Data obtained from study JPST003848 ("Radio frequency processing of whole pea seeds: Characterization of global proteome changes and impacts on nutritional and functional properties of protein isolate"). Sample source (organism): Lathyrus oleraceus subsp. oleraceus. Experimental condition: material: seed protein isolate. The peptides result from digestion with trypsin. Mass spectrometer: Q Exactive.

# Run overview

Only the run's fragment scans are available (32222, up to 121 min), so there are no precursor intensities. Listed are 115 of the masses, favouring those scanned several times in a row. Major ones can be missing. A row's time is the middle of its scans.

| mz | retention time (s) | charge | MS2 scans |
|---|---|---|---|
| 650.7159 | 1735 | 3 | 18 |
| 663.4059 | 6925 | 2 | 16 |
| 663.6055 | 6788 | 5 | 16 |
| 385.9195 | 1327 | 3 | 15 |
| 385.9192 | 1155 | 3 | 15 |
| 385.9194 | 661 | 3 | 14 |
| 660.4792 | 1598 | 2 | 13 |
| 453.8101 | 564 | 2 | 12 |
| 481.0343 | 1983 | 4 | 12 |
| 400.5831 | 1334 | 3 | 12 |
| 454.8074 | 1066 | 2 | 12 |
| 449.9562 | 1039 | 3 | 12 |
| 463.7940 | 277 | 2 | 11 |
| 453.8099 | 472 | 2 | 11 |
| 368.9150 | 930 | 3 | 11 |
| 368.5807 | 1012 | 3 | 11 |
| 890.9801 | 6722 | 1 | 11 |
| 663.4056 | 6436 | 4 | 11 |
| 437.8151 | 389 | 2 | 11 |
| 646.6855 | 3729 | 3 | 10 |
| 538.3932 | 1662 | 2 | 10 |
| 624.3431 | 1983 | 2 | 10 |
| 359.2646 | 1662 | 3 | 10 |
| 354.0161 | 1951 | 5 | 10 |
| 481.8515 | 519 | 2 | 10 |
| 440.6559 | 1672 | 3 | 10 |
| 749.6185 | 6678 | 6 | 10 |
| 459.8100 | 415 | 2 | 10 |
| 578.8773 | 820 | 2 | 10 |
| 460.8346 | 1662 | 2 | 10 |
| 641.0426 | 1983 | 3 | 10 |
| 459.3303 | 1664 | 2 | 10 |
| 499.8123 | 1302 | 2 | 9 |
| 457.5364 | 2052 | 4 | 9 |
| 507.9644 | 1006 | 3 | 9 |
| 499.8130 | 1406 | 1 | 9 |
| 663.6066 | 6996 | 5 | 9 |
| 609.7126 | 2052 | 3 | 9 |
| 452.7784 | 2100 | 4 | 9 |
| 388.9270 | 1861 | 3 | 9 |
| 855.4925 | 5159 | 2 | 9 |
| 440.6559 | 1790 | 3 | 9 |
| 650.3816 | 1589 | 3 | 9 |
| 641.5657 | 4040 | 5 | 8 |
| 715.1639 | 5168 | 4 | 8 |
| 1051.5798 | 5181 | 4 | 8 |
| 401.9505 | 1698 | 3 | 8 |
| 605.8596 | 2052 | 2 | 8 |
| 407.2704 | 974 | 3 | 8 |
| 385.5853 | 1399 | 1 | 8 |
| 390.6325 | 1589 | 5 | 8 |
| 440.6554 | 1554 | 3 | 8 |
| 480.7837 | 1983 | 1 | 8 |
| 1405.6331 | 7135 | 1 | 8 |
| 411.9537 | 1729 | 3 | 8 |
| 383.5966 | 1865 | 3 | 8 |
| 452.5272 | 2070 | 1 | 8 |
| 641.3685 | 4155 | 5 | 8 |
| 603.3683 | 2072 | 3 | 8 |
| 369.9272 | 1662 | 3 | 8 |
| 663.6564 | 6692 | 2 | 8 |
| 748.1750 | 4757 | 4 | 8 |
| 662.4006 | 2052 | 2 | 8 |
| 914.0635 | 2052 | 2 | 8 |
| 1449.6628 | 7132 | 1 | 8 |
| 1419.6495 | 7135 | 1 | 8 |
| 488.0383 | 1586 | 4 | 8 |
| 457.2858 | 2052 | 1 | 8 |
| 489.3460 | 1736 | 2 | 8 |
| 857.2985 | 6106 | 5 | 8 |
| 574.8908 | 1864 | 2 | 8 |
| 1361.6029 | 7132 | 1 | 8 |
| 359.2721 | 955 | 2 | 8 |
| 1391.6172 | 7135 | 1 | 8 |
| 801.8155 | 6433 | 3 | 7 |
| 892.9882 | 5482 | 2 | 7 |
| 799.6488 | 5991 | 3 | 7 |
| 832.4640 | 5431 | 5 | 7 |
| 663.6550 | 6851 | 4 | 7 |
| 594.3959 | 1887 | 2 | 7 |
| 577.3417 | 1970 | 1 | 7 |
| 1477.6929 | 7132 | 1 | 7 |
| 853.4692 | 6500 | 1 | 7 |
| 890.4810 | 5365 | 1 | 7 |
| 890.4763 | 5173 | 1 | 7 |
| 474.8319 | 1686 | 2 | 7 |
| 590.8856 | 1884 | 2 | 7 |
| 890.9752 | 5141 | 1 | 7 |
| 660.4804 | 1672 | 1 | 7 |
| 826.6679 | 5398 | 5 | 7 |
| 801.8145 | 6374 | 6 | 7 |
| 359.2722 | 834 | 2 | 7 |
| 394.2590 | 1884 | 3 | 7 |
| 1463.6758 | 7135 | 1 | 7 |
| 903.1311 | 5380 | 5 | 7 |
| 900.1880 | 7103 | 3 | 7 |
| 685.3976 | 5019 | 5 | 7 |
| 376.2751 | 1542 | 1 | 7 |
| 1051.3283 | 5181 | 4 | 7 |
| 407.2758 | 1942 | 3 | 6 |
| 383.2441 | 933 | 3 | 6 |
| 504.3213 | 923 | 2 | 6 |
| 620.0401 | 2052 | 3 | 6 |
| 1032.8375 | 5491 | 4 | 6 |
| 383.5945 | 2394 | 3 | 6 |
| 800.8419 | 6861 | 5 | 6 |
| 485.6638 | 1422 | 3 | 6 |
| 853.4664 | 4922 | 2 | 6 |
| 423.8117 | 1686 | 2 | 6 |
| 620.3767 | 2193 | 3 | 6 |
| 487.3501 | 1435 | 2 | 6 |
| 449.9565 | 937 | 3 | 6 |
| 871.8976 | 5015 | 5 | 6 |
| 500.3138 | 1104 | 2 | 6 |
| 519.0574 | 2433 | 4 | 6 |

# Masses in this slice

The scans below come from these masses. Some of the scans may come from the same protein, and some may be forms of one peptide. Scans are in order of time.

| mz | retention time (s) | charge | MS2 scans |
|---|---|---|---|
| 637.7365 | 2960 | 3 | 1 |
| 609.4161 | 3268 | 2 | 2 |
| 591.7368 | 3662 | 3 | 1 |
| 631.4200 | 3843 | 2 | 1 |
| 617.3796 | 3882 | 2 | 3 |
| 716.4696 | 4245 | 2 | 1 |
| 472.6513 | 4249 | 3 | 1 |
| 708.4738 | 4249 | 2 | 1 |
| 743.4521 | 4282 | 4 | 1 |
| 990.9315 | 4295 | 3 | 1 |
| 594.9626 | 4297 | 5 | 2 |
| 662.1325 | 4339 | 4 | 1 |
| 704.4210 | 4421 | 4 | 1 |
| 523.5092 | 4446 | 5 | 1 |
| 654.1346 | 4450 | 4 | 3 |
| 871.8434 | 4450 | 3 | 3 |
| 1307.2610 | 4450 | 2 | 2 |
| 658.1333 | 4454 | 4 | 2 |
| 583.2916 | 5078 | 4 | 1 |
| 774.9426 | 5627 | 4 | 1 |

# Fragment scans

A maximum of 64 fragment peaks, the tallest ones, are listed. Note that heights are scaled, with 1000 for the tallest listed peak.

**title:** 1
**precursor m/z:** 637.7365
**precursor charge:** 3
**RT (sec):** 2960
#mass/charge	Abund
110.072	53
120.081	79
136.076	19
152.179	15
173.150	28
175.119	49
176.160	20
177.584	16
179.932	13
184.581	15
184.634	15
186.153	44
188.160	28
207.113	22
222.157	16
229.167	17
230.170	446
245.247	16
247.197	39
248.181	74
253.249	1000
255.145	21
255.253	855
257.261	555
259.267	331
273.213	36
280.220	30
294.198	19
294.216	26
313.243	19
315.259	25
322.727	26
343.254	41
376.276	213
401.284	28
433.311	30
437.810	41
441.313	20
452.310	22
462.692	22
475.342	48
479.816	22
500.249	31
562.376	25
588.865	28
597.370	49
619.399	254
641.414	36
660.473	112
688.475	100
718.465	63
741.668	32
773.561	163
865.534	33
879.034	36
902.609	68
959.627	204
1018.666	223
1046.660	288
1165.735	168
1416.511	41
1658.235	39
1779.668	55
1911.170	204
Leading candidate: [TMT6plex]-K[TMT6plex]TITGSFVGSVK[TMT6plex]
Estimated confidence: almost certain
Peak annotations: {"376.276": "y1 +K[TMT6plex]", "475.342": "y2 +V", "562.376": "y3 +S", "619.399": "y4 +G", "718.465": "y5 +V", "865.534": "y6 +F", "294.216": "b1^2 +[TMT6plex]-K[TMT6plex]", "688.475": "b2 +T", "401.284": "b3^2 +I", "902.609": "b4 +T", "959.627": "b5 +G", "1046.660": "b6 +S", "597.370": "b7^2 +F", "660.473": "a2", "773.561": "a3", "1018.666": "a6", "120.081": "Imm-F", "230.170": "whole tag"}

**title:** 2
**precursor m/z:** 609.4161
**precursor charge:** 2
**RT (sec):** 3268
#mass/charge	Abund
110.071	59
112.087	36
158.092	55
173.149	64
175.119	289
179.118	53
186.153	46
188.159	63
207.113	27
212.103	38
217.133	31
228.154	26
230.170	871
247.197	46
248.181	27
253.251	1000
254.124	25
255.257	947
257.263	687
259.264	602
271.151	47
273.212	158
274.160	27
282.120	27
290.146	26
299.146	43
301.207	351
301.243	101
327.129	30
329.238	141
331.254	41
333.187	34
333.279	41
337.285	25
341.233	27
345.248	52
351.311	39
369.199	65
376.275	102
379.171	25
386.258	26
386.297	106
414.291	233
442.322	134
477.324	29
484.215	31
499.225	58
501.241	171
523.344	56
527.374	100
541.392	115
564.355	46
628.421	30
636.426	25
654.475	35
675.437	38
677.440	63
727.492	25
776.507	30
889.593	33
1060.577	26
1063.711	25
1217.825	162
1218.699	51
Leading candidate: [TMT6plex]-VLVLSTK[TMT6plex]
Estimated confidence: highly likely
Peak annotations: {"376.275": "y1 +K[TMT6plex]", "477.324": "y2 +T", "564.355": "y3 +S", "677.440": "y4 +L", "776.507": "y5 +V", "889.593": "y6 +L", "329.238": "b1 +[TMT6plex]-V", "442.322": "b2 +L", "541.392": "b3 +V", "654.475": "b4 +L", "301.243": "a1", "1217.825": "prec", "230.170": "whole tag"}

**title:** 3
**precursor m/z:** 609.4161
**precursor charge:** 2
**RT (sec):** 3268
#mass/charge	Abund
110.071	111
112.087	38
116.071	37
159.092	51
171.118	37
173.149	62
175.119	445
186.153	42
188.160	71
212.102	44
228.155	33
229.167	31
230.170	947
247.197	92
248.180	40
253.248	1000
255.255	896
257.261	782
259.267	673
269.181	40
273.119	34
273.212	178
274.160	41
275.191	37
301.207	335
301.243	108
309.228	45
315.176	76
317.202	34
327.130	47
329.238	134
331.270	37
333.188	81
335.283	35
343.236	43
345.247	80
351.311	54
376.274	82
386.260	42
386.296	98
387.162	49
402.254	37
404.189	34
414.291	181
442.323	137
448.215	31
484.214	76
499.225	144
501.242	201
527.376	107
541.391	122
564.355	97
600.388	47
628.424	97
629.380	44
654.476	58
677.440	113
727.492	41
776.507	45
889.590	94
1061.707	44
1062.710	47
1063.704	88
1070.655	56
The same precursor as scan 2 and at about the same time. The peaks in common include scan 2's b2, b3, b4, y1, y3, y4, y5 and y6.
Leading candidate: [TMT6plex]-VLVLSTK[TMT6plex]
Estimated confidence: highly likely
Peak annotations: {"376.274": "y1 +K[TMT6plex]", "564.355": "y3 +ST", "677.440": "y4 +L", "776.507": "y5 +V", "889.590": "y6 +L", "329.238": "b1 +[TMT6plex]-V", "442.323": "b2 +L", "541.391": "b3 +V", "654.476": "b4 +L", "301.243": "a1", "230.170": "whole tag"}

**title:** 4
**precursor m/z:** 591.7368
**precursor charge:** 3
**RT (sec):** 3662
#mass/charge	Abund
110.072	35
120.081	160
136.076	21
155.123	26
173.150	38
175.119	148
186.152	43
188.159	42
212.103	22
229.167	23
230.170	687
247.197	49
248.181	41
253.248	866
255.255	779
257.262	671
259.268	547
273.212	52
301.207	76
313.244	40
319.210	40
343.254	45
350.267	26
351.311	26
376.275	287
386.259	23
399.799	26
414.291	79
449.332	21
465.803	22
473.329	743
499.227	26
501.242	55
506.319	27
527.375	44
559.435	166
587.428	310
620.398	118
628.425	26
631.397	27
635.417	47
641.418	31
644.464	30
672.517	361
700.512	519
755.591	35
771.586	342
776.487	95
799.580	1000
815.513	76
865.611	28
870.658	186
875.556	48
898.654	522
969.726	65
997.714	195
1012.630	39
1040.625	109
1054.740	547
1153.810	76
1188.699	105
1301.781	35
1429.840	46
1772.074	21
Leading candidate: [TMT6plex]-K[TMT6plex]IVVVGVFPK[TMT6plex]
Estimated confidence: almost certain
Peak annotations: {"376.275": "y1 +K[TMT6plex]", "473.329": "y2 +P", "620.398": "y3 +F", "776.487": "y5 +GV", "875.556": "y6 +V", "587.428": "b1 +[TMT6plex]-K[TMT6plex]", "700.512": "b2 +I", "799.580": "b3 +V", "898.654": "b4 +V", "997.714": "b5 +V", "1054.740": "b6 +G", "1153.810": "b7 +V", "559.435": "a1", "672.517": "a2", "771.586": "a3", "870.658": "a4", "969.726": "a5", "120.081": "Imm-F", "230.170": "whole tag"}

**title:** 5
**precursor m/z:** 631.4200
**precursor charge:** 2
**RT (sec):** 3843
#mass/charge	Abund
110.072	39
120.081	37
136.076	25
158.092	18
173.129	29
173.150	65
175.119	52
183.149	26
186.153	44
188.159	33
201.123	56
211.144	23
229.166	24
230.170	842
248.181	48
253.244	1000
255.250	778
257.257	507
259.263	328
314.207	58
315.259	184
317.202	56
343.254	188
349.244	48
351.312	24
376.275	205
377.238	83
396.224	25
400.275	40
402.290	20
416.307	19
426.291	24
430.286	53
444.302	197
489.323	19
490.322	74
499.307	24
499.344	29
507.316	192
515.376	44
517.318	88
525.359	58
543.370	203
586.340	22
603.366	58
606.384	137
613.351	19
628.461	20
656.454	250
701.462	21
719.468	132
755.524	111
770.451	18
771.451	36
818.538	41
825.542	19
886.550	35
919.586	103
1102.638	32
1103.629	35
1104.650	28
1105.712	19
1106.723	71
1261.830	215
Leading candidate: [TMT6plex]-ITVLVMK[TMT6plex]
Estimated confidence: almost certain
Peak annotations: {"376.275": "y1 +K[TMT6plex]", "507.316": "y2 +M", "606.384": "y3 +V", "719.468": "y4 +L", "818.538": "y5 +V", "919.586": "y6 +T", "343.254": "b1 +[TMT6plex]-I", "444.302": "b2 +T", "543.370": "b3 +V", "656.454": "b4 +L", "755.524": "b5 +V", "701.462": "y4-H2O", "426.291": "b2-H2O", "525.359": "b3-H2O", "315.259": "a1", "416.307": "a2", "515.376": "a3", "628.461": "a4", "1261.830": "prec", "314.207": "internal TVL", "230.170": "whole tag"}

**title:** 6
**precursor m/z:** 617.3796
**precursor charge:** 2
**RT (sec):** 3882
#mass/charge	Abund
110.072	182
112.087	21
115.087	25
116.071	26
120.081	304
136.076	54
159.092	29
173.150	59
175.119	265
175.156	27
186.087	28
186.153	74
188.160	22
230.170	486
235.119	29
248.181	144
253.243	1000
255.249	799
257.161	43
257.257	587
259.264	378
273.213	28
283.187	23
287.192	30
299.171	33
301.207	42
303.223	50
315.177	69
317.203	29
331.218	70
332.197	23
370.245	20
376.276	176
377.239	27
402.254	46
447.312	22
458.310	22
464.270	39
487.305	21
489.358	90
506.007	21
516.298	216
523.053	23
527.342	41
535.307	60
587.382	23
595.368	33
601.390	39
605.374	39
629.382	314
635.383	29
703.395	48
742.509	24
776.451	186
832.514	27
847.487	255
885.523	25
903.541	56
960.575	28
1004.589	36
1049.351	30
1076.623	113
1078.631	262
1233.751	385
Leading candidate: [TMT6plex]-TANLFALVR
Estimated confidence: almost certain
Peak annotations: {"175.119": "y1 +R", "458.310": "y4 +ALV", "605.374": "y5 +F", "903.541": "y8 +ANL", "331.218": "b1 +[TMT6plex]-T", "402.254": "b2 +A", "516.298": "b3 +N", "629.382": "b4 +L", "776.451": "b5 +F", "847.487": "b6 +A", "960.575": "b7 +L", "257.161": "y2-NH3", "370.245": "y3-NH3", "303.223": "a1", "601.390": "a4", "1233.751": "prec", "299.171": "internal ANL", "332.197": "internal LFA", "112.087": "Imm-R-NH3", "120.081": "Imm-F", "230.170": "whole tag"}

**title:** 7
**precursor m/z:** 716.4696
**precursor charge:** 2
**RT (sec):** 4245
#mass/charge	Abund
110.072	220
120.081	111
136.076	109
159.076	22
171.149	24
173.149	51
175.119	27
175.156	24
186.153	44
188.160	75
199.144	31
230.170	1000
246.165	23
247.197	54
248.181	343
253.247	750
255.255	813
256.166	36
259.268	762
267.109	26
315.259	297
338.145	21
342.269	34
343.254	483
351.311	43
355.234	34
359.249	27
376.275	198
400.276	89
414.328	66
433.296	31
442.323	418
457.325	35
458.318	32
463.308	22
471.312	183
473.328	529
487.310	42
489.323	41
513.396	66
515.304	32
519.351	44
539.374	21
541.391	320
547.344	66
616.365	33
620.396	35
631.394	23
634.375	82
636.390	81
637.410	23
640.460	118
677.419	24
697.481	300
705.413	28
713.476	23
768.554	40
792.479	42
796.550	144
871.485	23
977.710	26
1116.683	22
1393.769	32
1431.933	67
Leading candidate: [TMT6plex]-IVVVGVFP[Oxidation]K[TMT6plex]
Estimated confidence: more likely than not
Peak annotations: {"376.275": "y1 +K[TMT6plex]", "489.323": "y2 +P[Oxidation]", "636.390": "y3 +F", "792.479": "y5 +GV", "343.254": "b1 +[TMT6plex]-I", "442.323": "b2 +V", "541.391": "b3 +V", "640.460": "b4 +V", "697.481": "b5 +G", "796.550": "b6 +V", "359.249": "y1-NH3", "471.312": "y2-H2O", "315.259": "a1", "414.328": "a2", "513.396": "a3", "768.554": "a6", "1431.933": "prec", "256.166": "internal VVG", "355.234": "internal VVVG", "120.081": "Imm-F", "230.170": "whole tag"}

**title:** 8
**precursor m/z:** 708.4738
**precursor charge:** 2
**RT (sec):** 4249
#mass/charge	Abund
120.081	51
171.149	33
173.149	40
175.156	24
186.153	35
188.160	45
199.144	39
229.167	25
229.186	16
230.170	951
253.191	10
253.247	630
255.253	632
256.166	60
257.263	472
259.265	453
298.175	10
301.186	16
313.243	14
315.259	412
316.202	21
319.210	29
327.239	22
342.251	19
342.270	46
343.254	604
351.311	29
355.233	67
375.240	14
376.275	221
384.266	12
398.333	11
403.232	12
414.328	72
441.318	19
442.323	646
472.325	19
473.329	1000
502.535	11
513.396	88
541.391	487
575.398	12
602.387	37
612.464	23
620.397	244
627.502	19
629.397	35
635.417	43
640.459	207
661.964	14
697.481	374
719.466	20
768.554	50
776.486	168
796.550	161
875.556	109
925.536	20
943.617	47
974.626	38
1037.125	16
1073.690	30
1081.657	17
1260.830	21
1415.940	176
Against scan 4, the neutral mass is about 357.26 Da lighter. The peaks in common include that scan's y1, y2, y3, y5 and y6. Moved by the same mass: scan 4's b2 to 343.254 (b1 here), b3 to 442.323 (b2 here), b4 to 541.391 (b3 here), b5 to 640.459 (b4 here), b6 to 697.481 (b5 here).
Leading candidate: [TMT6plex]-IVVVGVFPK[TMT6plex]
Estimated confidence: almost certain
Peak annotations: {"376.275": "y1 +K[TMT6plex]", "473.329": "y2 +P", "620.397": "y3 +F", "719.466": "y4 +V", "776.486": "y5 +G", "875.556": "y6 +V", "974.626": "y7 +V", "1073.690": "y8 +V", "343.254": "b1 +[TMT6plex]-I", "442.323": "b2 +V", "541.391": "b3 +V", "640.459": "b4 +V", "697.481": "b5 +G", "796.550": "b6 +V", "943.617": "b7 +F", "602.387": "y3-H2O", "315.259": "a1", "414.328": "a2", "513.396": "a3", "612.464": "a4", "768.554": "a6", "1415.940": "prec", "171.149": "internal VV-CO", "199.144": "internal VV", "256.166": "internal VVG", "355.233": "internal VVVG", "403.232": "internal VGVF", "120.081": "Imm-F", "230.170": "whole tag"}

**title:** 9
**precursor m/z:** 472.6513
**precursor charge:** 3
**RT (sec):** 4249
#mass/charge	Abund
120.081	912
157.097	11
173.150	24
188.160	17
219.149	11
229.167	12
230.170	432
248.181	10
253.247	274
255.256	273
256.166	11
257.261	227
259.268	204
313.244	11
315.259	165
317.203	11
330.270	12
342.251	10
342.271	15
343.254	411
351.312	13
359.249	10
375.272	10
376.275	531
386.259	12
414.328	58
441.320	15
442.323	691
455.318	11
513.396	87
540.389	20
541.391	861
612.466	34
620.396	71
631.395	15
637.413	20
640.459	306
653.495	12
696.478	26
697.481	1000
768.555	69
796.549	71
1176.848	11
Same neutral mass as scan 8, at another charge and at about the same time. The peaks in common include that scan's b1, b2, b3, b4, b5, b6, y1 and y3.
Leading candidate: [TMT6plex]-IVVVGVFPK[TMT6plex]
Estimated confidence: almost certain
Peak annotations: {"376.275": "y1 +K[TMT6plex]", "620.396": "y3 +FP", "343.254": "b1 +[TMT6plex]-I", "442.323": "b2 +V", "541.391": "b3 +V", "640.459": "b4 +V", "697.481": "b5 +G", "796.549": "b6 +V", "359.249": "y1-NH3", "455.318": "y2-H2O", "315.259": "a1", "414.328": "a2", "513.396": "a3", "612.466": "a4", "768.555": "a6", "157.097": "internal VG", "256.166": "internal VVG", "120.081": "Imm-F", "230.170": "whole tag"}

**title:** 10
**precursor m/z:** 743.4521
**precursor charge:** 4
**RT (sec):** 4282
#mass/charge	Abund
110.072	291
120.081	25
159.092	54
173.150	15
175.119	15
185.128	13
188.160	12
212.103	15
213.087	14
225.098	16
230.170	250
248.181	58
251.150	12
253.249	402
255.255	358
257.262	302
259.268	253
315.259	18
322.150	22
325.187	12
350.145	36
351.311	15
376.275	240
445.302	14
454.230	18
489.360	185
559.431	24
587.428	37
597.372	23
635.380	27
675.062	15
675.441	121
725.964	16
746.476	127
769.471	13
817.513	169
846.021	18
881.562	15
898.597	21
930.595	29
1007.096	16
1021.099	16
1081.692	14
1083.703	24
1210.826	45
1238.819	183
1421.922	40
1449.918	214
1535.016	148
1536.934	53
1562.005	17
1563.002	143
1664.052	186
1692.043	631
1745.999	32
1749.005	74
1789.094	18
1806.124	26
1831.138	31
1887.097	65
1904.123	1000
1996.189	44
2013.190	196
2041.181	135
Leading candidate: [TMT6plex]-K[TMT6plex]FFK[TMT6plex]PNLEPDHLAAWLK[TMT6plex]
Estimated confidence: almost certain
Peak annotations: {"376.275": "y1 +K[TMT6plex]", "489.360": "y2 +L", "675.441": "y3 +W", "746.476": "y4 +A", "817.513": "y5 +A", "930.595": "y6 +L", "587.428": "b1 +[TMT6plex]-K[TMT6plex]", "881.562": "b3 +FF", "1238.819": "b4 +K[TMT6plex]", "1449.918": "b6 +PN", "1563.002": "b7 +L", "1692.043": "b8 +E", "1789.094": "b9 +P", "1904.123": "b10 +D", "635.380": "b10^3", "2041.181": "b11 +H", "1021.099": "b11^2", "1887.097": "b10-NH3", "559.431": "a1", "1210.826": "a4", "1421.922": "a6", "1535.016": "a7", "1664.052": "a8", "2013.190": "a11", "185.128": "internal LA", "212.103": "internal PN", "213.087": "internal PD", "251.150": "internal HL", "325.187": "internal PNL", "350.145": "internal PDH", "454.230": "internal PNLE", "110.072": "Imm-H", "120.081": "Imm-F", "159.092": "Imm-W", "230.170": "whole tag"}

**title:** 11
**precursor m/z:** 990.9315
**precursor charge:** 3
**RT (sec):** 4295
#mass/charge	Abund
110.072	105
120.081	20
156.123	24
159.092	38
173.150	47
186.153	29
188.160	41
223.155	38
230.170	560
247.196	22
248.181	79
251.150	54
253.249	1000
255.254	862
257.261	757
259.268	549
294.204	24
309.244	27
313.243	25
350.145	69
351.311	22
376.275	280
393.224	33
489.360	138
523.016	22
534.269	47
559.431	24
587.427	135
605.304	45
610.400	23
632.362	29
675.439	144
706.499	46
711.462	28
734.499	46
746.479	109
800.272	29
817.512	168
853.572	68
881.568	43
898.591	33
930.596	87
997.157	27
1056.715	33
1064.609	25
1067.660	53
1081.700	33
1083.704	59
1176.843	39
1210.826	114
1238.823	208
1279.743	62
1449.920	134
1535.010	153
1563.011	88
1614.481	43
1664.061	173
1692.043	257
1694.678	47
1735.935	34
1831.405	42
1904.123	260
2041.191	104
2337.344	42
Same neutral mass as scan 10, in a different charge state and at about the same time. Shared peaks include that scan's b10, b11, y1, y2, y3, y4, y5 and y6.
Leading candidate: [TMT6plex]-K[TMT6plex]FFK[TMT6plex]PNLEPDHLAAWLK[TMT6plex]
Estimated confidence: almost certain
Peak annotations: {"376.275": "y1 +K[TMT6plex]", "489.360": "y2 +L", "675.439": "y3 +W", "746.479": "y4 +A", "817.512": "y5 +A", "930.596": "y6 +L", "1067.660": "y7 +H", "1279.743": "y9 +PD", "587.427": "b1 +[TMT6plex]-K[TMT6plex]", "734.499": "b2 +F", "881.568": "b3 +F", "1238.823": "b4 +K[TMT6plex]", "1449.920": "b6 +PN", "1563.011": "b7 +L", "1692.043": "b8 +E", "1904.123": "b10 +PD", "2041.191": "b11 +H", "559.431": "a1", "706.499": "a2", "853.572": "a3", "1210.826": "a4", "1535.010": "a7", "1664.061": "a8", "350.145": "internal PDH", "393.224": "internal HLAA", "534.269": "internal PDHLA", "605.304": "internal PDHLAA", "110.072": "Imm-H", "120.081": "Imm-F", "159.092": "Imm-W", "230.170": "whole tag"}

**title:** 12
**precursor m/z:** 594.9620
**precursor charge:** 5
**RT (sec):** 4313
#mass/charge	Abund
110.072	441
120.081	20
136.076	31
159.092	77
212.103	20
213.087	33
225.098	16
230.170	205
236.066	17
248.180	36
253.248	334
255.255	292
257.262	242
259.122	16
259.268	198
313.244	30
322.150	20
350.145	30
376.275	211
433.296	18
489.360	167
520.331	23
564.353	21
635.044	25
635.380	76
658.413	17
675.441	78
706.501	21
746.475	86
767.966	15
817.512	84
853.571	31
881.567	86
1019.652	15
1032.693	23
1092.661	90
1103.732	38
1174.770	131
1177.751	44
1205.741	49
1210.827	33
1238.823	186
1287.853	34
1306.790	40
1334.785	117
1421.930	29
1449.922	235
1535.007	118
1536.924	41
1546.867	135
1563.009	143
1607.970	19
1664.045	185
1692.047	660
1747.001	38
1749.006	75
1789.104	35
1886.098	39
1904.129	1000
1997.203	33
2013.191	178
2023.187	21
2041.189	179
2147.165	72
The same neutral mass as scan 11, at another charge and at about the same time. Recurring here: that scan's b8, b10, b11, y1, y2, y3, y4 and y5.
Leading candidate: [TMT6plex]-K[TMT6plex]FFK[TMT6plex]PNLEPDHLAAWLK[TMT6plex]
Estimated confidence: almost certain
Peak annotations: {"376.275": "y1 +K[TMT6plex]", "489.360": "y2 +L", "675.441": "y3 +W", "746.475": "y4 +A", "817.512": "y5 +A", "881.567": "b3 +[TMT6plex]-K[TMT6plex]FF", "1238.823": "b4 +K[TMT6plex]", "1449.922": "b6 +PN", "1563.009": "b7 +L", "1692.047": "b8 +E", "1789.104": "b9 +P", "1904.129": "b10 +D", "635.380": "b10^3", "2041.189": "b11 +H", "658.413": "y3-NH3", "2023.187": "b11-H2O", "706.501": "a2", "853.571": "a3", "1210.827": "a4", "1421.930": "a6", "1535.007": "a7", "1664.045": "a8", "2013.191": "a11", "212.103": "internal PN", "213.087": "internal PD", "350.145": "internal PDH", "110.072": "Imm-H", "120.081": "Imm-F", "159.092": "Imm-W", "230.170": "whole tag"}

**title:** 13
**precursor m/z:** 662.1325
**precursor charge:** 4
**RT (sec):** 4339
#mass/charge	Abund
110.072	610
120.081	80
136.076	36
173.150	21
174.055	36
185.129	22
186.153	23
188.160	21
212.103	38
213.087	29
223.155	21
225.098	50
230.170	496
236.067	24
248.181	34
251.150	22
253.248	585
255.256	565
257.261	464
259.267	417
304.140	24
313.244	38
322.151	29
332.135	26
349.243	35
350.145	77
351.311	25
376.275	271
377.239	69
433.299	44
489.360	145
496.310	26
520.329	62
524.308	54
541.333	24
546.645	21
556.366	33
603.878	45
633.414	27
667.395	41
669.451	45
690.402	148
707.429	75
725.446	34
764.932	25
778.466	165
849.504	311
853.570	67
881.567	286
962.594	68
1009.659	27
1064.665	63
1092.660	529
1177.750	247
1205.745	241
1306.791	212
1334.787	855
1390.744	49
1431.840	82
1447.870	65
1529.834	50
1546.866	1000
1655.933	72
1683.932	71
Leading candidate: [TMT6plex]-FFK[TMT6plex]PNLEPDHLAAW[Dioxidation]LK[TMT6plex]
Estimated confidence: highly likely
Peak annotations: {"376.275": "y1 +K[TMT6plex]", "489.360": "y2 +L", "707.429": "y3 +W[Dioxidation]", "778.466": "y4 +A", "849.504": "y5 +A", "962.594": "y6 +L", "377.239": "b1 +[TMT6plex]-F", "524.308": "b2 +F", "881.567": "b3 +K[TMT6plex]", "1092.660": "b5 +PN", "1205.745": "b6 +L", "1334.787": "b7 +E", "1431.840": "b8 +P", "1546.866": "b9 +D", "1683.932": "b10 +H", "690.402": "y3-NH3", "1529.834": "b9-NH3", "764.932": "b9-H2O^2", "349.243": "a1", "496.310": "a2", "853.570": "a3", "1064.665": "a5", "1177.750": "a6", "1306.791": "a7", "1655.933": "a10", "185.129": "internal LA", "212.103": "internal PN", "213.087": "internal PD", "223.155": "internal HL-CO", "251.150": "internal HL", "350.145": "internal PDH", "110.072": "Imm-H", "120.081": "Imm-F", "230.170": "whole tag"}

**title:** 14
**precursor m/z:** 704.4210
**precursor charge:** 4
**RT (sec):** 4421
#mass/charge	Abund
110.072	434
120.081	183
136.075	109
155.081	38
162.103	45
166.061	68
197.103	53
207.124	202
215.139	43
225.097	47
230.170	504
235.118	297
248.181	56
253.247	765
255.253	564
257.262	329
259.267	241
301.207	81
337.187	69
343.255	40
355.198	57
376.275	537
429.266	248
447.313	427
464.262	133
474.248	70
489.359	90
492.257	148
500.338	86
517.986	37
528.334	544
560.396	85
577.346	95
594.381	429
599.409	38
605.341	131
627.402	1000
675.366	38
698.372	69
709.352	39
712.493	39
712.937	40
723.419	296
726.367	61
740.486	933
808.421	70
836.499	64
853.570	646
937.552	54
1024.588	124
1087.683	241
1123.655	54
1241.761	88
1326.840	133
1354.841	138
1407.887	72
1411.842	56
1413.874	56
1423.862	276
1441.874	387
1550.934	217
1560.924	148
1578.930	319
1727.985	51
Leading candidate: [TMT6plex]-AQVVIIPHPGLSHLVSTLEFAK[TMT6plex]
Estimated confidence: almost certain
Peak annotations: {"376.275": "y1 +K[TMT6plex]", "447.313": "y2 +A", "594.381": "y3 +F", "723.419": "y4 +E", "937.552": "y6 +TL", "1024.588": "y7 +S", "1123.655": "y8 +V", "1727.985": "y14", "301.207": "b1 +[TMT6plex]-A", "429.266": "b2 +Q", "528.334": "b3 +V", "627.402": "b4 +V", "740.486": "b5 +I", "853.570": "b6 +I", "1087.683": "b8 +PH", "1241.761": "b10 +PG", "1354.841": "b11 +L", "1441.874": "b12 +S", "1578.930": "b13 +H", "1423.862": "b12-H2O", "1560.924": "b13-H2O", "500.338": "a3", "599.409": "a4", "712.493": "a5", "1326.840": "a11", "1413.874": "a12", "1550.934": "a13", "155.081": "internal PG", "197.103": "internal SH-CO", "207.124": "internal PH-CO", "215.139": "internal TL", "225.097": "internal SH", "235.118": "internal PH", "355.198": "internal PGLS", "492.257": "internal PGLSH", "605.341": "internal PGLSHL", "110.072": "Imm-H", "120.081": "Imm-F", "230.170": "whole tag"}

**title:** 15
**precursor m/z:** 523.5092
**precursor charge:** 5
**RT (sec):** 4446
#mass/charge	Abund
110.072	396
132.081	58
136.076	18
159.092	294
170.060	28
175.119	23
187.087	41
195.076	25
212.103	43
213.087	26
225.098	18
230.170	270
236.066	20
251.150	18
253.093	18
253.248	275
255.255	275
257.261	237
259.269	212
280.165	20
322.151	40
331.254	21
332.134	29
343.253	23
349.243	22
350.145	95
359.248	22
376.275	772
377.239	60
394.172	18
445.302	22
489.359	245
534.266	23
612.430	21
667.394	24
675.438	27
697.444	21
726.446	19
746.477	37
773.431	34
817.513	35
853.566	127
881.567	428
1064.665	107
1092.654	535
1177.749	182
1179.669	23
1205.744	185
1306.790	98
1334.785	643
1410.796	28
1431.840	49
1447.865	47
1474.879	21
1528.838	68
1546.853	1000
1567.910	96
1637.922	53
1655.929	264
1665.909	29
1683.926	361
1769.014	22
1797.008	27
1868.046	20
Against scan 13, this peptide measures about 31.99 Da lighter. Recurring here: scan 13's b5, b6, b7, b8, b9, b10, y1 and y2. Moved by the same mass: scan 13's y3 to 675.438, y4 to 746.477, y5 to 817.513.
Leading candidate: [TMT6plex]-FFK[TMT6plex]PNLEPDHLAAWLK[TMT6plex]
Estimated confidence: almost certain
Peak annotations: {"376.275": "y1 +K[TMT6plex]", "489.359": "y2 +L", "675.438": "y3 +W", "746.477": "y4 +A", "817.513": "y5 +A", "377.239": "b1 +[TMT6plex]-F", "881.567": "b3 +FK[TMT6plex]", "1092.654": "b5 +PN", "1205.744": "b6 +L", "1334.785": "b7 +E", "1431.840": "b8 +P", "1546.853": "b9 +D", "1683.926": "b10 +H", "1797.008": "b11 +L", "1868.046": "b12 +A", "359.248": "y1-NH3", "1665.909": "b10-H2O", "349.243": "a1", "853.566": "a3", "1064.665": "a5", "1177.749": "a6", "1306.790": "a7", "1655.929": "a10", "1769.014": "a11", "212.103": "internal PN", "213.087": "internal PD", "225.098": "internal DH-CO", "251.150": "internal HL", "253.093": "internal DH", "350.145": "internal PDH", "534.266": "internal PDHLA", "110.072": "Imm-H", "159.092": "Imm-W", "230.170": "whole tag"}

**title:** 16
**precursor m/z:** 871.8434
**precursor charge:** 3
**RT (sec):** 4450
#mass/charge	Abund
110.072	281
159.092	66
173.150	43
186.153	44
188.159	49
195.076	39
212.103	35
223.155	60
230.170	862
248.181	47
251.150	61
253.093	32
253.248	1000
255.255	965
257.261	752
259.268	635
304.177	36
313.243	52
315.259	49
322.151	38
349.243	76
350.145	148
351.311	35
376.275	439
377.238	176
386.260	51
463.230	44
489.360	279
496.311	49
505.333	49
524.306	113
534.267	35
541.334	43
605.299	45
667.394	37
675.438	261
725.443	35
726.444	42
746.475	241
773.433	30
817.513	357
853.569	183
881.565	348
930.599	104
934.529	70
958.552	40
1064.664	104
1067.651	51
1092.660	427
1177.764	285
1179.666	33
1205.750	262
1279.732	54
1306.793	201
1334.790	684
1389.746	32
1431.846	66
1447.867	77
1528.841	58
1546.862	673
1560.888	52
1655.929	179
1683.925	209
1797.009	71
Same neutral mass as scan 15, at another charge and at about the same time. Recurring here: that scan's b9, b10, b11, y1, y2, y3, y4 and y5.
Leading candidate: [TMT6plex]-FFK[TMT6plex]PNLEPDHLAAWLK[TMT6plex]
Estimated confidence: almost certain
Peak annotations: {"376.275": "y1 +K[TMT6plex]", "489.360": "y2 +L", "675.438": "y3 +W", "746.475": "y4 +A", "817.513": "y5 +A", "930.599": "y6 +L", "1067.651": "y7 +H", "1279.732": "y9 +PD", "377.238": "b1 +[TMT6plex]-F", "524.306": "b2 +F", "881.565": "b3 +K[TMT6plex]", "1092.660": "b5 +PN", "1205.750": "b6 +L", "1334.790": "b7 +E", "1431.846": "b8 +P", "1546.862": "b9 +D", "1683.925": "b10 +H", "1797.009": "b11 +L", "934.529": "b12^2 +A", "349.243": "a1", "496.311": "a2", "853.569": "a3", "1064.664": "a5", "1306.793": "a7", "1655.929": "a10", "212.103": "internal PN", "223.155": "internal HL-CO", "251.150": "internal HL", "253.093": "internal DH", "350.145": "internal PDH", "463.230": "internal PDHL", "505.333": "internal FK[TMT6plex]", "534.267": "internal PDHLA", "605.299": "internal PDHLAA", "110.072": "Imm-H", "159.092": "Imm-W", "230.170": "whole tag"}

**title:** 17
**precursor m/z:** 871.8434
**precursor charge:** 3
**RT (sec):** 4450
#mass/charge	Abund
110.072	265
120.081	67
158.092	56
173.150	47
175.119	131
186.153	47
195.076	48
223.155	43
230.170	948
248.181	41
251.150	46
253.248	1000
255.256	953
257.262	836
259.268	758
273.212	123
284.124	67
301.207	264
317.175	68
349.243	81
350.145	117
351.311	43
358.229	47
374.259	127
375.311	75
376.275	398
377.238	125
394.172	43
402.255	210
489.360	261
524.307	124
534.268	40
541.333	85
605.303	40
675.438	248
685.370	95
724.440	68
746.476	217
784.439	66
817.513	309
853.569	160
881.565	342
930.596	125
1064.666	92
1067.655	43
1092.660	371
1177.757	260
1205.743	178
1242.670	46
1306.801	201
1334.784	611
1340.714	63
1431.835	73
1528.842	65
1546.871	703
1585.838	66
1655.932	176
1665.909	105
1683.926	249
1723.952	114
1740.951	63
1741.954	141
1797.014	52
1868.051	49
Same precursor as scan 16 and at about the same time. The peaks in common include scan 16's b11, y1, y2, y3, y4, y5, y6 and y7.
Leading candidate: [TMT6plex]-FFK[TMT6plex]PNLEPDHLAAWLK[TMT6plex]
Estimated confidence: almost certain
Peak annotations: {"376.275": "y1 +K[TMT6plex]", "489.360": "y2 +L", "675.438": "y3 +W", "746.476": "y4 +A", "817.513": "y5 +A", "930.596": "y6 +L", "1067.655": "y7 +H", "377.238": "b1 +[TMT6plex]-F", "524.307": "b2 +F", "881.565": "b3 +K[TMT6plex]", "1092.660": "b5 +PN", "1205.743": "b6 +L", "1334.784": "b7 +E", "1431.835": "b8 +P", "1546.871": "b9 +D", "1683.926": "b10 +H", "1797.014": "b11 +L", "1868.051": "b12 +A", "1528.842": "b9-H2O", "1665.909": "b10-H2O", "349.243": "a1", "853.569": "a3", "1064.666": "a5", "1655.932": "a10", "223.155": "internal HL-CO", "251.150": "internal HL", "350.145": "internal PDH", "534.268": "internal PDHLA", "605.303": "internal PDHLAA", "110.072": "Imm-H", "120.081": "Imm-F", "230.170": "whole tag"}

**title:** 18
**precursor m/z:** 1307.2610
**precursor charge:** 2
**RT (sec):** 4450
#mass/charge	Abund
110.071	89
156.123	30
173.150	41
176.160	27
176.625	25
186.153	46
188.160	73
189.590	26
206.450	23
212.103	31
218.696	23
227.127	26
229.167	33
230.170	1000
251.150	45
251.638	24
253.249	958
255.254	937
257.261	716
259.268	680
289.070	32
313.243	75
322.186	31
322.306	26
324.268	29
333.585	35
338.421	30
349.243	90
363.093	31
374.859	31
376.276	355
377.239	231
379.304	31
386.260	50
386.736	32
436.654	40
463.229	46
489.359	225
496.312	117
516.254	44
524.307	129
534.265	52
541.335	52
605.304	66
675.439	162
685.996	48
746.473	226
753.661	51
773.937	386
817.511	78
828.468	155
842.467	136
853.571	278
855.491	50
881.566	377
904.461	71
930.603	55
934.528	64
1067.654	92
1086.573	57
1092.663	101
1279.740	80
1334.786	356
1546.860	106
The same neutral mass as scan 16, at another charge and at about the same time. Shared peaks include scan 16's y1, y2, y3, y4, y5, y6, y7 and y9.
Leading candidate: [TMT6plex]-FFK[TMT6plex]PNLEPDHLAAWLK[TMT6plex]
Estimated confidence: almost certain
Peak annotations: {"376.276": "y1 +K[TMT6plex]", "489.359": "y2 +L", "675.439": "y3 +W", "746.473": "y4 +A", "817.511": "y5 +A", "930.603": "y6 +L", "1067.654": "y7 +H", "1279.740": "y9 +PD", "377.239": "b1 +[TMT6plex]-F", "524.307": "b2 +F", "881.566": "b3 +K[TMT6plex]", "1092.663": "b5 +PN", "1334.786": "b7 +LE", "1546.860": "b9 +PD", "773.937": "b9^2", "842.467": "b10^2 +H", "934.528": "b12^2 +LA", "349.243": "a1", "496.312": "a2", "853.571": "a3", "322.186": "internal HLA", "463.229": "internal PDHL", "534.265": "internal PDHLA", "605.304": "internal PDHLAA", "110.071": "Imm-H", "230.170": "whole tag"}

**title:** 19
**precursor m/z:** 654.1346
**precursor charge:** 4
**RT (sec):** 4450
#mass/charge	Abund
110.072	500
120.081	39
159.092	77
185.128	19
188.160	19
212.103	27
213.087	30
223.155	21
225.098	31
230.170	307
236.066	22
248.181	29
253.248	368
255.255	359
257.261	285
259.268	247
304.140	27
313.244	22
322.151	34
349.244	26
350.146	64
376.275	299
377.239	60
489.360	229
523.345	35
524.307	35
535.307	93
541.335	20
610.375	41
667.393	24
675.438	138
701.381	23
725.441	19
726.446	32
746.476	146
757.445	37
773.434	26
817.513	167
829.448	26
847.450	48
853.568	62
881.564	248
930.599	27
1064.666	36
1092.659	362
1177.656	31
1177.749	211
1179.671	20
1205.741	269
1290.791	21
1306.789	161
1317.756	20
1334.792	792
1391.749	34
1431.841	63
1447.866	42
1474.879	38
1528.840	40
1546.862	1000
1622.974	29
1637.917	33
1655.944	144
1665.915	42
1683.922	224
The same neutral mass as scan 15, in a different charge state and at about the same time. The peaks in common include that scan's b8, b9, b10, y1, y2, y3, y4 and y5.
Leading candidate: [TMT6plex]-FFK[TMT6plex]PNLEPDHLAAWLK[TMT6plex]
Estimated confidence: almost certain
Peak annotations: {"376.275": "y1 +K[TMT6plex]", "489.360": "y2 +L", "675.438": "y3 +W", "746.476": "y4 +A", "817.513": "y5 +A", "930.599": "y6 +L", "377.239": "b1 +[TMT6plex]-F", "524.307": "b2 +F", "881.564": "b3 +K[TMT6plex]", "1092.659": "b5 +PN", "1205.741": "b6 +L", "1334.792": "b7 +E", "1431.841": "b8 +P", "1546.862": "b9 +D", "1683.922": "b10 +H", "1391.749": "y10-NH3", "1317.756": "b7-NH3", "1665.915": "b10-H2O", "349.244": "a1", "853.568": "a3", "1064.666": "a5", "1177.749": "a6", "1306.789": "a7", "185.128": "internal LA", "212.103": "internal PN", "213.087": "internal PD", "350.146": "internal PDH", "110.072": "Imm-H", "120.081": "Imm-F", "159.092": "Imm-W", "230.170": "whole tag"}

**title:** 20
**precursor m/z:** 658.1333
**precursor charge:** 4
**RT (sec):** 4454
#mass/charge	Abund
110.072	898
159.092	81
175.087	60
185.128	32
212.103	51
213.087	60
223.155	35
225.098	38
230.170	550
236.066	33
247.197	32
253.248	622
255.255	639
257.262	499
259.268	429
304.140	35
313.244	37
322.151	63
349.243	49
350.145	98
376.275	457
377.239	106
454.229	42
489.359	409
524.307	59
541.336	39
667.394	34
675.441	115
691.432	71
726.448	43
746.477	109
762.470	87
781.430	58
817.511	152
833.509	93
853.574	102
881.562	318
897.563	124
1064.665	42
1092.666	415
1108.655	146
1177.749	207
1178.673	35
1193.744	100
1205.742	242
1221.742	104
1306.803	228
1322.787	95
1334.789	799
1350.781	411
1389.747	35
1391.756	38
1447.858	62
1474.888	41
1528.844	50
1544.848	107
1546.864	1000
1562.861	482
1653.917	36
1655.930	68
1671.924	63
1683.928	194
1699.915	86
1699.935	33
Leading candidate: [TMT6plex]-FFK[TMT6plex]P[Oxidation]NLEPDHLAAWLK[TMT6plex]
Estimated confidence: less likely
Close rivals: [TMT6plex]-FFK[TMT6plex]PNLEP[Oxidation]DHLAAWLK[TMT6plex] (less likely); [TMT6plex]-FFK[TMT6plex]PNLEPDH[Oxidation]LAAWLK[TMT6plex] (less likely); [TMT6plex]-FFK[TMT6plex]PNLEPDHLAAW[Oxidation]LK[TMT6plex] (less likely)
These differ only in where the modification sits.
Peak annotations for the leading candidate: {"376.275": "y1 +K[TMT6plex]", "489.359": "y2 +L", "675.441": "y3 +W", "746.477": "y4 +A", "817.511": "y5 +A", "377.239": "b1 +[TMT6plex]-F", "524.307": "b2 +F", "881.562": "b3 +K[TMT6plex]", "1108.655": "b5 +P[Oxidation]N", "1221.742": "b6 +L", "1350.781": "b7 +E", "1562.861": "b9 +PD", "1699.915": "b10 +H", "1391.756": "y10-NH3", "1544.848": "b9-H2O", "349.243": "a1", "853.574": "a3", "1193.744": "a6", "1322.787": "a7", "1671.924": "a10", "350.145": "internal PDH", "454.229": "internal NLEP", "110.072": "Imm-H", "159.092": "Imm-W", "230.170": "whole tag"}

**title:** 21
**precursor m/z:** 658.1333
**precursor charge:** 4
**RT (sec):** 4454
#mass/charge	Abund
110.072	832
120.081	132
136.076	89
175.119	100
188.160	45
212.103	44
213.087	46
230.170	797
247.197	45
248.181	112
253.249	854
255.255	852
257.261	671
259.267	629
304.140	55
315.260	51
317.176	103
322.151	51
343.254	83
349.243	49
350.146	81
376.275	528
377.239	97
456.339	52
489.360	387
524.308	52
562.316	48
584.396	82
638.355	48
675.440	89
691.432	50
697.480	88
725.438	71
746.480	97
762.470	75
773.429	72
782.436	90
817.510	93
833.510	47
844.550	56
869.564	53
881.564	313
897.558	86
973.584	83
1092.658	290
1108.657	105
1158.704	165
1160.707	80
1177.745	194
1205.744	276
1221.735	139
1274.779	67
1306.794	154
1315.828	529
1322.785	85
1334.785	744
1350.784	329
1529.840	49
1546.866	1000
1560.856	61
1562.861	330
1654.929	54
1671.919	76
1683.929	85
Against scan 15, this peptide measures about 15.99 Da heavier. Recurring here: that scan's b3, b5, b6, b7, b9, b10, y1 and y2. Moved by the same mass: scan 15's y3 to 691.432, y4 to 762.470, y5 to 833.510.
Leading candidate: [TMT6plex]-FFK[TMT6plex]PNLEPDHLAAW[Oxidation]LK[TMT6plex]
Estimated confidence: about even
Close rivals: [TMT6plex]-FFK[TMT6plex]PNLEPDH[Oxidation]LAAWLK[TMT6plex] (less likely); [TMT6plex]-FFK[TMT6plex]PNLEP[Oxidation]DHLAAWLK[TMT6plex] (less likely)
These differ only in where the modification sits.
Peak annotations for the leading candidate: {"376.275": "y1 +K[TMT6plex]", "489.360": "y2 +L", "691.432": "y3 +W[Oxidation]", "762.470": "y4 +A", "833.510": "y5 +A", "377.239": "b1 +[TMT6plex]-F", "524.308": "b2 +F", "881.564": "b3 +K[TMT6plex]", "1092.658": "b5 +PN", "1205.744": "b6 +L", "1334.785": "b7 +E", "1546.866": "b9 +PD", "1683.929": "b10 +H", "1529.840": "b9-NH3", "349.243": "a1", "1177.745": "a6", "1306.794": "a7", "350.146": "internal PDH", "110.072": "Imm-H", "120.081": "Imm-F", "230.170": "whole tag"}

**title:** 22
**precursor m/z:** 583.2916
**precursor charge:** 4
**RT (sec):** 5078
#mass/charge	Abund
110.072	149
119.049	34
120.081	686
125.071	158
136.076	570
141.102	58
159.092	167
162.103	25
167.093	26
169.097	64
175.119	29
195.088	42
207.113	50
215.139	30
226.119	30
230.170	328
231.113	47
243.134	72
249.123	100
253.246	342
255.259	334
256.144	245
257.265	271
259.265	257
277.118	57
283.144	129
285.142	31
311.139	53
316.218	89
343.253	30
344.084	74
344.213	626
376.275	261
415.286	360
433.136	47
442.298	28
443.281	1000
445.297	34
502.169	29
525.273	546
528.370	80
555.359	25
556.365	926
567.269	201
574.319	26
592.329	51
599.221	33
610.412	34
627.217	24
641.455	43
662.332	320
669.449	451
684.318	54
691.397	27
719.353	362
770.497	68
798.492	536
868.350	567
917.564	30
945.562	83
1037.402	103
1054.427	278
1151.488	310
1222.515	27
Leading candidate: [+229.1629]-NVLLEFYAPWC[+45.9877]GHC[+45.9877]K[+229.1629]
Estimated confidence: highly likely
Peak annotations: {"376.275": "y1 +K[+229.1629]", "525.273": "y2 +C[+45.9877]", "662.332": "y3 +H", "719.353": "y4 +G", "868.350": "y5 +C[+45.9877]", "1054.427": "y6 +W", "1151.488": "y7 +P", "1222.515": "y8 +A", "344.213": "b1 +[+229.1629]-N", "443.281": "b2 +V", "556.365": "b3 +L", "669.449": "b4 +L", "798.492": "b5 +E", "945.562": "b6 +F", "1037.402": "y6-NH3", "316.218": "a1", "415.286": "a2", "528.370": "a3", "641.455": "a4", "770.497": "a5", "917.564": "a6", "141.102": "internal AP-CO", "167.093": "internal GH-CO", "169.097": "internal AP", "195.088": "internal GH", "215.139": "internal LE-CO", "243.134": "internal LE", "249.123": "internal EF-CO", "277.118": "internal EF", "283.144": "internal FY-CO", "311.139": "internal FY", "344.084": "internal C[+45.9877]GH", "433.136": "internal PWC[+45.9877]", "627.217": "internal PWC[+45.9877]GH", "110.072": "Imm-H", "120.081": "Imm-F", "136.076": "Imm-Y", "159.092": "Imm-W", "230.170": "whole tag"}

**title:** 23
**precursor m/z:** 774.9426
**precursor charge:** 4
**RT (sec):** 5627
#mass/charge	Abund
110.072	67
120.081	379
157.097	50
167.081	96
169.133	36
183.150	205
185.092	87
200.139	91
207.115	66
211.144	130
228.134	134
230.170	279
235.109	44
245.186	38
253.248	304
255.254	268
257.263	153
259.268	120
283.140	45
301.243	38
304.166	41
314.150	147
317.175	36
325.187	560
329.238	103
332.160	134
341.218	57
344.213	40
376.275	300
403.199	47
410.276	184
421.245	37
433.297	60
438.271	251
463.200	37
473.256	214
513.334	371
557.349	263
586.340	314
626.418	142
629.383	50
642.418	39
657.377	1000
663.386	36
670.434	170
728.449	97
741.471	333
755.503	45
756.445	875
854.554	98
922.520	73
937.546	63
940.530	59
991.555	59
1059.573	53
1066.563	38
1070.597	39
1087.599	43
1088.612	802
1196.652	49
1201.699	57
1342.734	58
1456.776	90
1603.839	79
Leading candidate: [TMT6plex]-NELAVPSFANSVPINLIPSFMLHK[TMT6plex]
Estimated confidence: almost certain
Peak annotations: {"376.275": "y1 +K[TMT6plex]", "513.334": "y2 +H", "626.418": "y3 +L", "991.555": "y6 +SFM", "1088.612": "y7 +P", "1201.699": "y8 +I", "344.213": "b1 +[TMT6plex]-N", "473.256": "b2 +E", "586.340": "b3 +L", "657.377": "b4 +A", "756.445": "b5 +V", "940.530": "b7 +PS", "1087.599": "b8 +F", "1070.597": "y7-H2O", "922.520": "b7-H2O", "629.383": "a4", "728.449": "a5", "157.097": "internal PS-CO", "167.081": "internal PS-H2O", "183.150": "internal PI-CO", "185.092": "internal PS", "200.139": "internal IN-CO", "207.115": "internal SF-CO", "211.144": "internal PI", "228.134": "internal IN", "235.109": "internal SF", "314.150": "internal PSF-H2O", "325.187": "internal PIN", "332.160": "internal PSF", "341.218": "internal INL", "403.199": "internal PSFA", "438.271": "internal PINL", "463.200": "internal PSFM", "110.072": "Imm-H", "120.081": "Imm-F", "230.170": "whole tag"}
Probably co-isolated: [TMT6plex]-VFVQPHYLENFVQASFNALTEGK[TMT6plex] (4+), giving y2 433.297, y4 663.386, b6 937.546, b9 1342.734, b10 1456.776, b11 1603.839

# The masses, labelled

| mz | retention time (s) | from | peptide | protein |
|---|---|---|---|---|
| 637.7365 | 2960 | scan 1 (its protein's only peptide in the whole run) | [TMT6plex]-K[TMT6plex]TITGSFVGSVK[TMT6plex] | Coumarine and phenylpropanoid biosynthesis (A0A9D5AAD5) (rests on one peptide) |
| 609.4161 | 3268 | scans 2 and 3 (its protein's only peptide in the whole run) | [TMT6plex]-VLVLSTK[TMT6plex] | Protein SGT1 homolog (A0A9D5BD51) (rests on one peptide) |
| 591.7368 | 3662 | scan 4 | [TMT6plex]-K[TMT6plex]IVVVGVFPK[TMT6plex] | Protein disulfide-isomerase (A0A9D4WP68) |
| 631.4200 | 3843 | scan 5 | [TMT6plex]-ITVLVMK[TMT6plex] | Glycosyltransferase (A0A9D4Y574) |
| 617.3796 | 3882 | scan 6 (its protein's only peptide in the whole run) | [TMT6plex]-TANLFALVR | Long-chain-alcohol oxidase (A0A9D4XWW0) (rests on one peptide) |
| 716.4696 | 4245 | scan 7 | [TMT6plex]-IVVVGVFP[Oxidation]K[TMT6plex] (uncertain) | Protein disulfide-isomerase (A0A9D4WP68), if the peptide is right |
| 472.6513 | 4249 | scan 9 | [TMT6plex]-IVVVGVFPK[TMT6plex] | Protein disulfide-isomerase (A0A9D4WP68) |
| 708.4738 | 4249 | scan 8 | [TMT6plex]-IVVVGVFPK[TMT6plex] | Protein disulfide-isomerase (A0A9D4WP68) |
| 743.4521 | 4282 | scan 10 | [TMT6plex]-K[TMT6plex]FFK[TMT6plex]PNLEPDHLAAWLK[TMT6plex] | Protein disulfide-isomerase (A0A9D4WP68) |
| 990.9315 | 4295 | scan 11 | [TMT6plex]-K[TMT6plex]FFK[TMT6plex]PNLEPDHLAAWLK[TMT6plex] | Protein disulfide-isomerase (A0A9D4WP68) |
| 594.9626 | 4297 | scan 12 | [TMT6plex]-K[TMT6plex]FFK[TMT6plex]PNLEPDHLAAWLK[TMT6plex] | Protein disulfide-isomerase (A0A9D4WP68) |
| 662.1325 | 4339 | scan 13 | [TMT6plex]-FFK[TMT6plex]PNLEPDHLAAW[Dioxidation]LK[TMT6plex] | Protein disulfide-isomerase (A0A9D4WP68) |
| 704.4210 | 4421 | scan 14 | [TMT6plex]-AQVVIIPHPGLSHLVSTLEFAK[TMT6plex] | a variant or close relative of Glycosyltransferase (A0A9D4Y574) |
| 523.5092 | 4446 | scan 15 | [TMT6plex]-FFK[TMT6plex]PNLEPDHLAAWLK[TMT6plex] | Protein disulfide-isomerase (A0A9D4WP68) |
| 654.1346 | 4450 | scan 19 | [TMT6plex]-FFK[TMT6plex]PNLEPDHLAAWLK[TMT6plex] | Protein disulfide-isomerase (A0A9D4WP68) |
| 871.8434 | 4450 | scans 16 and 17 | [TMT6plex]-FFK[TMT6plex]PNLEPDHLAAWLK[TMT6plex] | Protein disulfide-isomerase (A0A9D4WP68) |
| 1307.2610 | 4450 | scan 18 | [TMT6plex]-FFK[TMT6plex]PNLEPDHLAAWLK[TMT6plex] | Protein disulfide-isomerase (A0A9D4WP68) |
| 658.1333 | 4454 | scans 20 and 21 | [TMT6plex]-FFK[TMT6plex]PNLEPDHLAAW[Oxidation]LK[TMT6plex] (uncertain) | Protein disulfide-isomerase (A0A9D4WP68), if the peptide is right |
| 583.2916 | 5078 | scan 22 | [+229.1629]-NVLLEFYAPWC[+45.9877]GHC[+45.9877]K[+229.1629] | Protein disulfide-isomerase (A0A9D4WP68) |
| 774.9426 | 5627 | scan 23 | [TMT6plex]-NELAVPSFANSVPINLIPSFMLHK[TMT6plex] | Glycosyltransferase (A0A9D4Y574) |

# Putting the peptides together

- Scans 4, 8, 9, 10, 11, 12, 13, 15, 16, 17, 18, 19 and 22: 5 peptides of Protein disulfide-isomerase (KIW84_052612, A0A9D4WP68). These scans cover residues 162-171, 337-353 and 395-409 of its 510 residues. Scans 7, 20 and 21 may belong here too.
- Scans 5, 14 and 23: 3 peptides of Glycosyltransferase (KIW84_020489, A0A9D4Y574) or of its close relatives.